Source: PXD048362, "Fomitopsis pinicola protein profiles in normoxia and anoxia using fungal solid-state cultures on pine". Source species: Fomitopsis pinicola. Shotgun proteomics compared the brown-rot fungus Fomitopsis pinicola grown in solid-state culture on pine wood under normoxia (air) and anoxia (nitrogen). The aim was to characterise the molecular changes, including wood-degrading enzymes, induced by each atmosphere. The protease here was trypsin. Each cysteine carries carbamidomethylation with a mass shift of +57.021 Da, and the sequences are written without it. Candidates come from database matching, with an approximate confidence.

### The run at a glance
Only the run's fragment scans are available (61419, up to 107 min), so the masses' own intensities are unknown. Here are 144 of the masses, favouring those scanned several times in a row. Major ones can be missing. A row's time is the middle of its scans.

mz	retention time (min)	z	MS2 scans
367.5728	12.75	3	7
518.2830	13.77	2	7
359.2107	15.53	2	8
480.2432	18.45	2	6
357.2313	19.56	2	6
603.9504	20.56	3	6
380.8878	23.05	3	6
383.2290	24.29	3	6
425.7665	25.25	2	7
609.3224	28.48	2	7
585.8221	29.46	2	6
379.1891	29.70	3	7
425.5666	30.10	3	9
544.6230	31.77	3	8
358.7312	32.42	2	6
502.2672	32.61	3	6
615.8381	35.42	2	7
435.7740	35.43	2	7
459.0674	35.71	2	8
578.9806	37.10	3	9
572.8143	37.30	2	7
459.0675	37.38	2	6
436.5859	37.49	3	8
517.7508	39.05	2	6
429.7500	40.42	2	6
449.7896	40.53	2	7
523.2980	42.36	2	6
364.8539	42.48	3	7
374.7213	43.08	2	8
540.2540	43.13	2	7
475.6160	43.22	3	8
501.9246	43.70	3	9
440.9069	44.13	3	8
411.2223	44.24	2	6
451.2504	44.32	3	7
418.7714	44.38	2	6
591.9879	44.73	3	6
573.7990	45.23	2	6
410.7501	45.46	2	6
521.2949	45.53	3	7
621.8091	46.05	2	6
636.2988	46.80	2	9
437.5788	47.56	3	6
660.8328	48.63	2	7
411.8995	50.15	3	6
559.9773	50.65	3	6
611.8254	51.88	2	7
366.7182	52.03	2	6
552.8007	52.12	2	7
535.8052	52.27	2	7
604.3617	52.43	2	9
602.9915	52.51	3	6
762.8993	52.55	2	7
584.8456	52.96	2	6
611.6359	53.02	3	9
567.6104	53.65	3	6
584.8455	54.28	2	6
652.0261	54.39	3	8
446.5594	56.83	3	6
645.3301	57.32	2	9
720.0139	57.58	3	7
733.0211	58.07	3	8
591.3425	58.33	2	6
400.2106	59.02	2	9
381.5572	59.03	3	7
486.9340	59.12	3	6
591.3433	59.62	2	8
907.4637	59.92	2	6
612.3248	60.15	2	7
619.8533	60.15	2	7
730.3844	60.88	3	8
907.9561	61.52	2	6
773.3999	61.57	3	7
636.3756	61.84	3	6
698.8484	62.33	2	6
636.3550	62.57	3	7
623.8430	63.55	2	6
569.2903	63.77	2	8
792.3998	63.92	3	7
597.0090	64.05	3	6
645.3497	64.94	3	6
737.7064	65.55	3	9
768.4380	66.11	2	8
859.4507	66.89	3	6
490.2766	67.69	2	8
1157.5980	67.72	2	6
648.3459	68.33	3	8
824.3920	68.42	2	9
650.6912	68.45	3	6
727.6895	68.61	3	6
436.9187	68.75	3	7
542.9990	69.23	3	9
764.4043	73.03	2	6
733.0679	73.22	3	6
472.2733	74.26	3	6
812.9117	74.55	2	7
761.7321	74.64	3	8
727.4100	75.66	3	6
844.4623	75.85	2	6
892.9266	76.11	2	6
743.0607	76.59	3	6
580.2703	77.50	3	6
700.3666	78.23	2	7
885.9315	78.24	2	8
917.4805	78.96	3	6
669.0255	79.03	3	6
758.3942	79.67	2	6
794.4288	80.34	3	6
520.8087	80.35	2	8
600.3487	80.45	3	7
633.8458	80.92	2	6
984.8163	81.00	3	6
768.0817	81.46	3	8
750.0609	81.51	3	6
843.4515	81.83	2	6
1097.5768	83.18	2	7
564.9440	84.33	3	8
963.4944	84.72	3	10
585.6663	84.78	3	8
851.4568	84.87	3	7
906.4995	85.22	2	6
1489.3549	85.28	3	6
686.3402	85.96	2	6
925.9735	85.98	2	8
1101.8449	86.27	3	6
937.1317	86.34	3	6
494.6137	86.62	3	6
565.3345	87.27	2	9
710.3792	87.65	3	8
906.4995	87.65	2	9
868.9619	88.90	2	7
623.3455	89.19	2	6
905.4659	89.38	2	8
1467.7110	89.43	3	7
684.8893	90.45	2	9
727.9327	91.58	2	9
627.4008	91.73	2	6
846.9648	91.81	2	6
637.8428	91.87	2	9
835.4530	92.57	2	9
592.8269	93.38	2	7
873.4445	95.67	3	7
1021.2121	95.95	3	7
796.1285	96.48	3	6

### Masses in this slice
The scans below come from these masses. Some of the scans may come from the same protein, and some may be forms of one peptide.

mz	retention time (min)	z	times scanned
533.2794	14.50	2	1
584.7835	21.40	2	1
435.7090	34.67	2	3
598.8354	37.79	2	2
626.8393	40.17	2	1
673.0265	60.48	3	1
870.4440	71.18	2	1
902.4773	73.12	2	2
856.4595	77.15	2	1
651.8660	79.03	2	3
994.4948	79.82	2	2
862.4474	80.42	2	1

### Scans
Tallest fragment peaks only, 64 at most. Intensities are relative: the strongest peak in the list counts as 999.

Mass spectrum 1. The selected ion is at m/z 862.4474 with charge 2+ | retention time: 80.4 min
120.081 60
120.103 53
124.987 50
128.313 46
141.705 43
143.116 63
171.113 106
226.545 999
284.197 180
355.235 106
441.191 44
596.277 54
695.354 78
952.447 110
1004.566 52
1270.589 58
Candidate sequences:
- AVLAVNGFAADGNMFVK: highly likely, 90%
Source protein: Proteasome subunit beta (FOMPIDRAFT_162367, S8FA94, Fomitopsis schrenkii)
Fragment annotation:
120.081 60 F immonium
120.103 53 ?
124.987 50 ?
128.313 46 ?
141.705 43 ?
143.116 63 a2
171.113 106 b2
226.545 999 ?
284.197 180 b3
355.235 106 b4
441.191 44 ?
596.277 54 ?
695.354 78 y6
952.447 110 y9
1004.566 52 ?
1270.589 58 y12

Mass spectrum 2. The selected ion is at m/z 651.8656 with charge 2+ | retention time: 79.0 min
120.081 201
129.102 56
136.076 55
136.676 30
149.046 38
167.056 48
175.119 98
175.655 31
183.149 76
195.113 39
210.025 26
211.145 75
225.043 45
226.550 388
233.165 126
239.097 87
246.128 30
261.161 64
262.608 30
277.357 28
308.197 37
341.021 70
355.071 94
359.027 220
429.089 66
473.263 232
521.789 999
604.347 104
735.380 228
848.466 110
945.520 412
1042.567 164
Candidate sequences:
- LFPPLMTSLQR: almost certain, 99%
Source protein: Cytochrome P450 (FOMPIDRAFT_129534, S8DX39, Fomitopsis schrenkii)
Fragment annotation:
120.081 201 F immonium
129.102 56 ?
136.076 55 ?
136.676 30 ?
149.046 38 ?
167.056 48 ?
175.119 98 y1
175.655 31 ?
183.149 76 int(PL-CO)
195.113 39 int(PP)
210.025 26 ?
211.145 75 int(PL)
225.043 45 ?
226.550 388 ?
233.165 126 a2
239.097 87 ?
246.128 30 ?
261.161 64 b2
262.608 30 ?
277.357 28 ?
308.197 37 int(PPL)
341.021 70 ?
355.071 94 ?
359.027 220 ?
429.089 66 ?
473.263 232 y8 2+
521.789 999 y9 2+
604.347 104 y5
735.380 228 y6
848.466 110 y7
945.520 412 y8
1042.567 164 y9

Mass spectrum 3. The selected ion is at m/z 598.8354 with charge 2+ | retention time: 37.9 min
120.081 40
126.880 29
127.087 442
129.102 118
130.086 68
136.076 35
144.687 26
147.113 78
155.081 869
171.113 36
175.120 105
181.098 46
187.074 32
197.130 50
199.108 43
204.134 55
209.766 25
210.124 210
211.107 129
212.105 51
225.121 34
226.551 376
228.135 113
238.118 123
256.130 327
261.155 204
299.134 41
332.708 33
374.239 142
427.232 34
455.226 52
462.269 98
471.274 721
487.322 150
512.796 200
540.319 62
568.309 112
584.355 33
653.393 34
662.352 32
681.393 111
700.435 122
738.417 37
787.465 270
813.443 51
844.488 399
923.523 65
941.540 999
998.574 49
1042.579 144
Candidate sequences:
- GPTPGSGGVLLGGK: almost certain, 99%
Source protein: Cytochrome P450 (FOMPIDRAFT_129534, S8DX39, Fomitopsis schrenkii)
Fragment annotation:
120.081 40 ?
126.880 29 ?
127.087 442 a2
129.102 118 y1-H2O
130.086 68 y1-NH3
136.076 35 ?
144.687 26 ?
147.113 78 y1
155.081 869 b2
171.113 36 int(LG)
175.120 105 ?
181.098 46 int(PT-H2O)
187.074 32 ?
197.130 50 ?
199.108 43 int(PT)
204.134 55 y2
209.766 25 ?
210.124 210 ?
211.107 129 ?
212.105 51 ?
225.121 34 ?
226.551 376 ?
228.135 113 a3
238.118 123 b3-H2O
256.130 327 b3
261.155 204 y3
299.134 41 int(PGSG)
332.708 33 ?
374.239 142 y4
427.232 34 ?
455.226 52 int(PGSGGV)
462.269 98 y11-H2O 2+
471.274 721 y11 2+
487.322 150 y5
512.796 200 y12-H2O 2+
540.319 62 ?
568.309 112 ?
584.355 33 ?
653.393 34 ?
662.352 32 ?
681.393 111 ?
700.435 122 y8
738.417 37 ?
787.465 270 y9
813.443 51 ?
844.488 399 y10
923.523 65 y11-H2O
941.540 999 y11
998.574 49 ?
1042.579 144 y12

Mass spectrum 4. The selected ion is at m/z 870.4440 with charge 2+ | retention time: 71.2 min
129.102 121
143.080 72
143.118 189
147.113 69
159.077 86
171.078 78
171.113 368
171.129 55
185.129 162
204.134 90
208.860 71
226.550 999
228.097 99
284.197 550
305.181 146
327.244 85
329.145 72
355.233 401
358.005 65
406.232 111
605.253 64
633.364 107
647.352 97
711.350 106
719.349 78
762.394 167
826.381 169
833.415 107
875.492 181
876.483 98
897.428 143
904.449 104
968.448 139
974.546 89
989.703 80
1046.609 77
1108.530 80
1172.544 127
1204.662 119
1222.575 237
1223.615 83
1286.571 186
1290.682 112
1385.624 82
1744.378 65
Compared with scan 1, the neutral mass is about 15.99 Da heavier. The peaks in common include that scan's b2, b3 and b4. Moved by the same mass: scan 1's y6 to 711.35, y9 to 968.45, y12 to 1286.57.
Candidate sequences:
- AVLAVNGFAADGNM[Oxidation]FVK: almost certain, 99%
Source protein: Proteasome subunit beta (FOMPIDRAFT_162367, S8FA94, Fomitopsis schrenkii)
Fragment annotation:
129.102 121 y1-H2O
143.080 72 ?
143.118 189 a2
147.113 69 y1
159.077 86 ?
171.078 78 ?
171.113 368 b2
171.129 55 ?
185.129 162 ?
204.134 90 ?
208.860 71 ?
226.550 999 ?
228.097 99 ?
284.197 550 b3
305.181 146 ?
327.244 85 ?
329.145 72 ?
355.233 401 b4
358.005 65 ?
406.232 111 ?
605.253 64 ?
633.364 107 ?
647.352 97 y6-CH4SO
711.350 106 y6
719.349 78 ?
762.394 167 ?
826.381 169 y7
833.415 107 y8-CH4SO
875.492 181 ?
876.483 98 ?
897.428 143 y8
904.449 104 y9-CH4SO
968.448 139 y9
974.546 89 ?
989.703 80 ?
1046.609 77 ?
1108.530 80 ?
1172.544 127 y11
1204.662 119 ?
1222.575 237 ?
1223.615 83 ?
1286.571 186 y12
1290.682 112 ?
1385.624 82 ?
1744.378 65 ?

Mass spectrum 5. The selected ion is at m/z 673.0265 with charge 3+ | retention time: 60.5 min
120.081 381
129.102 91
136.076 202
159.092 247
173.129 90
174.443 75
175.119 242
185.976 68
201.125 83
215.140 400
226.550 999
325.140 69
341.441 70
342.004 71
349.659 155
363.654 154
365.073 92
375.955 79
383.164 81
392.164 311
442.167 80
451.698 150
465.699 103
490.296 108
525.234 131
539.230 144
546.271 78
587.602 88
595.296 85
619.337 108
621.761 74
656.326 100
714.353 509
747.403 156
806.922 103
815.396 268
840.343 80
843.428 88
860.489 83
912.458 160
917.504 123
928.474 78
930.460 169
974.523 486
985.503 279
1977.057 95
Candidate sequences:
- GRSTQELASIGGLQELTTR: almost certain, 99%
Source protein: Proteasome subunit beta (FOMPIDRAFT_162367, S8FA94, Fomitopsis schrenkii)
Fragment annotation:
120.081 381 ?
129.102 91 ?
136.076 202 ?
159.092 247 ?
173.129 90 ?
174.443 75 ?
175.119 242 y1
185.976 68 ?
201.125 83 ?
215.140 400 ?
226.550 999 ?
325.140 69 ?
341.441 70 ?
342.004 71 ?
349.659 155 ?
363.654 154 ?
365.073 92 ?
375.955 79 ?
383.164 81 ?
392.164 311 ?
442.167 80 ?
451.698 150 ?
465.699 103 ?
490.296 108 y4
525.234 131 ?
539.230 144 ?
546.271 78 ?
587.602 88 ?
595.296 85 ?
619.337 108 y5
621.761 74 ?
656.326 100 ?
714.353 509 ?
747.403 156 y6
806.922 103 ?
815.396 268 ?
840.343 80 ?
843.428 88 b8
860.489 83 y7
912.458 160 b9-H2O
917.504 123 y8
928.474 78 ?
930.460 169 b9
974.523 486 y9
985.503 279 ?
1977.057 95 ?

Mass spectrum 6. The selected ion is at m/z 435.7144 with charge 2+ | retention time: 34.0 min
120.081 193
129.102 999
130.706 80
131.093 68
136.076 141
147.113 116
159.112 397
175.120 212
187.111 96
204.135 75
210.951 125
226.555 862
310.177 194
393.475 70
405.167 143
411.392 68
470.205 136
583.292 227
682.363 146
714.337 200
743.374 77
Candidate sequences:
- GVMLCYK: almost certain, 99%
Source protein: 3-oxoacyl-[acyl-carrier-protein] reductase (FOMPIDRAFT_86454, S8DQG9, Fomitopsis schrenkii)
Fragment annotation:
120.081 193 ?
129.102 999 a2
130.706 80 ?
131.093 68 ?
136.076 141 Y immonium
147.113 116 y1
159.112 397 ?
175.120 212 ?
187.111 96 ?
204.135 75 ?
210.951 125 ?
226.555 862 ?
310.177 194 y2
393.475 70 ?
405.167 143 ?
411.392 68 ?
470.205 136 y3
583.292 227 y4
682.363 146 ?
714.337 200 y5
743.374 77 ?

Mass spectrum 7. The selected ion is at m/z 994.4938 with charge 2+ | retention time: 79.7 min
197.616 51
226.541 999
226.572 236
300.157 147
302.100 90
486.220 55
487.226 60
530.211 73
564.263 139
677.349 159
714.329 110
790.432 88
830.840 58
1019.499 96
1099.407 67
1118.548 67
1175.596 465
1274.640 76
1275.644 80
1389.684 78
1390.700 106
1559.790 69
Candidate sequences:
- LADEGLDVGVNDLLSNSEK: almost certain, 99%
Source protein: 3-oxoacyl-[acyl-carrier-protein] reductase (FOMPIDRAFT_86454, S8DQG9, Fomitopsis schrenkii)
Fragment annotation:
197.616 51 ?
226.541 999 ?
226.572 236 ?
300.157 147 b3
302.100 90 int(DEG)
486.220 55 b5
487.226 60 ?
530.211 73 ?
564.263 139 y5
677.349 159 y6
714.329 110 b7
790.432 88 y7
830.840 58 ?
1019.499 96 y9
1099.407 67 ?
1118.548 67 ?
1175.596 465 y11
1274.640 76 ?
1275.644 80 ?
1389.684 78 y13
1390.700 106 ?
1559.790 69 y15

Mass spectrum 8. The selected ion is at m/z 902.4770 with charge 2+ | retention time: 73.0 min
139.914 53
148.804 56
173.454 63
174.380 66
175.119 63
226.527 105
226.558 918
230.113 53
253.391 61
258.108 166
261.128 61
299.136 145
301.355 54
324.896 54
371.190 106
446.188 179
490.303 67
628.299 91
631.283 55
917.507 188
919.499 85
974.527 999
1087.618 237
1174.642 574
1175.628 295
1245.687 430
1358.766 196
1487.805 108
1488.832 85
Relative to scan 5, this peptide measures about 213.12 Da lighter. The peaks in common include scan 5's y1, y4, y8 and y9.
Candidate sequences:
- STQELASIGGLQELTTR: almost certain, 99%
Source protein: Proteasome subunit beta (FOMPIDRAFT_162367, S8FA94, Fomitopsis schrenkii)
Fragment annotation:
139.914 53 ?
148.804 56 ?
173.454 63 ?
174.380 66 ?
175.119 63 y1
226.527 105 ?
226.558 918 ?
230.113 53 int(TQ)
253.391 61 ?
258.108 166 int(QE)
261.128 61 ?
299.136 145 b3-H2O
301.355 54 ?
324.896 54 ?
371.190 106 ?
446.188 179 b4
490.303 67 y4
628.299 91 ?
631.283 55 ?
917.507 188 y8
919.499 85 ?
974.527 999 y9
1087.618 237 y10
1174.642 574 y11
1175.628 295 ?
1245.687 430 y12
1358.766 196 y13
1487.805 108 y14
1488.832 85 ?

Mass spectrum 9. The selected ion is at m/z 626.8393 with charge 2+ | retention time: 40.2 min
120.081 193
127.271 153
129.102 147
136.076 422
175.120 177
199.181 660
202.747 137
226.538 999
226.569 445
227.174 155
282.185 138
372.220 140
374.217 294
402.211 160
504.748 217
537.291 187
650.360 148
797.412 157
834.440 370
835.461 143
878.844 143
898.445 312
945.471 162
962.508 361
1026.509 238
Candidate sequences:
- LIQTM[Oxidation]LYAQR: almost certain, 99%
Source protein: Proteasome subunit beta (FOMPIDRAFT_162367, S8FA94, Fomitopsis schrenkii)
Fragment annotation:
120.081 193 ?
127.271 153 ?
129.102 147 ?
136.076 422 Y immonium
175.120 177 y1
199.181 660 a2
202.747 137 ?
226.538 999 ?
226.569 445 ?
227.174 155 b2
282.185 138 ?
372.220 140 ?
374.217 294 y3
402.211 160 ?
504.748 217 y8-H2O 2+
537.291 187 ?
650.360 148 y5
797.412 157 y6
834.440 370 ?
835.461 143 ?
878.844 143 ?
898.445 312 y7
945.471 162 ?
962.508 361 y8-CH4SO
1026.509 238 y8

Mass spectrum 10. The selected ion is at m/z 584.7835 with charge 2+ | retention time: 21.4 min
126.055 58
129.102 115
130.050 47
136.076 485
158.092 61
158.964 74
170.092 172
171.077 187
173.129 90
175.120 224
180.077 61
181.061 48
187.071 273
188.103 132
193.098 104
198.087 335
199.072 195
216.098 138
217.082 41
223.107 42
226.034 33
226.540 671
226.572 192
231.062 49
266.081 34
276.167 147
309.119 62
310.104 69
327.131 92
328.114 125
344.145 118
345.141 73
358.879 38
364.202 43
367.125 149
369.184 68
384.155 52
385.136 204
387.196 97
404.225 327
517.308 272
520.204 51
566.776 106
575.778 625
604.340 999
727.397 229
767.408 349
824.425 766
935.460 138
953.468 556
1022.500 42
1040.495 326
Candidate sequences:
- QSEGYSIQTR: almost certain, 99%
Source protein: Proteasome subunit beta (FOMPIDRAFT_162367, S8FA94, Fomitopsis schrenkii)
Fragment annotation:
126.055 58 ?
129.102 115 ?
130.050 47 ?
136.076 485 Y immonium
158.092 61 y1-NH3
158.964 74 ?
170.092 172 ?
171.077 187 ?
173.129 90 ?
175.120 224 y1
180.077 61 ?
181.061 48 ?
187.071 273 int(EG)
188.103 132 a2
193.098 104 ?
198.087 335 b2-H2O
199.072 195 b2-NH3
216.098 138 b2
217.082 41 int(SE)
223.107 42 ?
226.034 33 ?
226.540 671 ?
226.572 192 ?
231.062 49 ?
266.081 34 ?
276.167 147 y2
309.119 62 ?
310.104 69 ?
327.131 92 b3-H2O
328.114 125 b3-NH3
344.145 118 ?
345.141 73 b3
358.879 38 ?
364.202 43 ?
367.125 149 ?
369.184 68 ?
384.155 52 b4-H2O
385.136 204 b4-NH3
387.196 97 y3-NH3
404.225 327 y3
517.308 272 y4
520.204 51 ?
566.776 106 ?
575.778 625 precursor-H2O 2+
604.340 999 y5
727.397 229 ?
767.408 349 y6
824.425 766 y7
935.460 138 y8-H2O
953.468 556 y8
1022.500 42 y9-H2O
1040.495 326 y9

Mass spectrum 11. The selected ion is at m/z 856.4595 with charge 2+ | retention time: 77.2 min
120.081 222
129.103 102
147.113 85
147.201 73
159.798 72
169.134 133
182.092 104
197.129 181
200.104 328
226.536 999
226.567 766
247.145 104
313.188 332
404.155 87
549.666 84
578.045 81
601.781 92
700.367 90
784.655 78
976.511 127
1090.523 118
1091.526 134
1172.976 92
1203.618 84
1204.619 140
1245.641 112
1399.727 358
Candidate sequences:
- QAIPVIGDVSDEELVK: highly likely, 90%
Source protein: 3-oxoacyl-[acyl-carrier-protein] reductase (FOMPIDRAFT_86454, S8DQG9, Fomitopsis schrenkii)
Fragment annotation:
120.081 222 ?
129.103 102 y1-H2O
147.113 85 y1
147.201 73 ?
159.798 72 ?
169.134 133 ?
182.092 104 b2-H2O
197.129 181 ?
200.104 328 b2
226.536 999 ?
226.567 766 ?
247.145 104 ?
313.188 332 b3
404.155 87 ?
549.666 84 ?
578.045 81 ?
601.781 92 ?
700.367 90 y13 2+
784.655 78 ?
976.511 127 ?
1090.523 118 y10
1091.526 134 y10 isotope
1172.976 92 ?
1203.618 84 y11
1204.619 140 ?
1245.641 112 ?
1399.727 358 y13

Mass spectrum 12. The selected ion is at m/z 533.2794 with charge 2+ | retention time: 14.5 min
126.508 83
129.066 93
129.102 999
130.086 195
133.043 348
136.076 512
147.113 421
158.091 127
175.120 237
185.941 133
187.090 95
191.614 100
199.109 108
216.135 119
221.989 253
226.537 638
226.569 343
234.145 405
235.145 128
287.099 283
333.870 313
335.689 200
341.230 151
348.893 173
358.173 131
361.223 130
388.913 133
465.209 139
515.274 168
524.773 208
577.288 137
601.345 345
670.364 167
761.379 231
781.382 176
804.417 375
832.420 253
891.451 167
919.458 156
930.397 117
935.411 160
Candidate sequences:
- RLAPYCASK: almost certain, 99%
Source protein: 3-oxoacyl-[acyl-carrier-protein] reductase (FOMPIDRAFT_86454, S8DQG9, Fomitopsis schrenkii)
Fragment annotation:
126.508 83 ?
129.066 93 ?
129.102 999 y1-H2O
130.086 195 y1-NH3
133.043 348 C(cam) immonium
136.076 512 Y immonium
147.113 421 y1
158.091 127 ?
175.120 237 ?
185.941 133 ?
187.090 95 ?
191.614 100 ?
199.109 108 ?
216.135 119 y2-H2O
221.989 253 ?
226.537 638 ?
226.569 343 ?
234.145 405 y2
235.145 128 ?
287.099 283 ?
333.870 313 ?
335.689 200 ?
341.230 151 b3
348.893 173 ?
358.173 131 ?
361.223 130 ?
388.913 133 ?
465.209 139 y4
515.274 168 ?
524.773 208 precursor-NH3 2+
577.288 137 ?
601.345 345 b5
670.364 167 ?
761.379 231 b6
781.382 176 ?
804.417 375 a7
832.420 253 b7
891.451 167 y8-H2O
919.458 156 b8
930.397 117 ?
935.411 160 ?

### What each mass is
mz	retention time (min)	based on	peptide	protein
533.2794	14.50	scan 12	RLAPYCASK	3-oxoacyl-[acyl-carrier-protein] reductase (S8DQG9)
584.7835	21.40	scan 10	QSEGYSIQTR	Proteasome subunit beta (S8FA94)
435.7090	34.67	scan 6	GVMLCYK	3-oxoacyl-[acyl-carrier-protein] reductase (S8DQG9)
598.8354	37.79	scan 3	GPTPGSGGVLLGGK	Cytochrome P450 (S8DX39)
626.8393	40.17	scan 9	LIQTM[Oxidation]LYAQR	Proteasome subunit beta (S8FA94)
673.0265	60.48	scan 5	GRSTQELASIGGLQELTTR	Proteasome subunit beta (S8FA94)
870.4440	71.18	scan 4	AVLAVNGFAADGNM[Oxidation]FVK	Proteasome subunit beta (S8FA94)
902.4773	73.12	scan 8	STQELASIGGLQELTTR	Proteasome subunit beta (S8FA94)
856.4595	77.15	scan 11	QAIPVIGDVSDEELVK	3-oxoacyl-[acyl-carrier-protein] reductase (S8DQG9)
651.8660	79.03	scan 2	LFPPLMTSLQR	Cytochrome P450 (S8DX39)
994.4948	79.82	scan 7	LADEGLDVGVNDLLSNSEK	3-oxoacyl-[acyl-carrier-protein] reductase (S8DQG9)
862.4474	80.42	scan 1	AVLAVNGFAADGNMFVK	Proteasome subunit beta (S8FA94)

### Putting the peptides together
- Scans 1, 4, 5, 8, 9 and 10: 5 peptides of Proteasome subunit beta (FOMPIDRAFT_162367, S8FA94, Fomitopsis schrenkii). These scans cover residues 41-50, 62-78, 103-112 and 218-236 of its 252 residues.
- Scans 2 and 3: 2 peptides of Cytochrome P450 (FOMPIDRAFT_129534, S8DX39, Fomitopsis schrenkii). These scans cover residues 375-399 of its 519 residues.
- Scans 6, 7, 11 and 12: 4 peptides of 3-oxoacyl-[acyl-carrier-protein] reductase (FOMPIDRAFT_86454, S8DQG9, Fomitopsis schrenkii). These scans cover residues 28-46, 60-75, 121-127 and 147-155 of its 252 residues.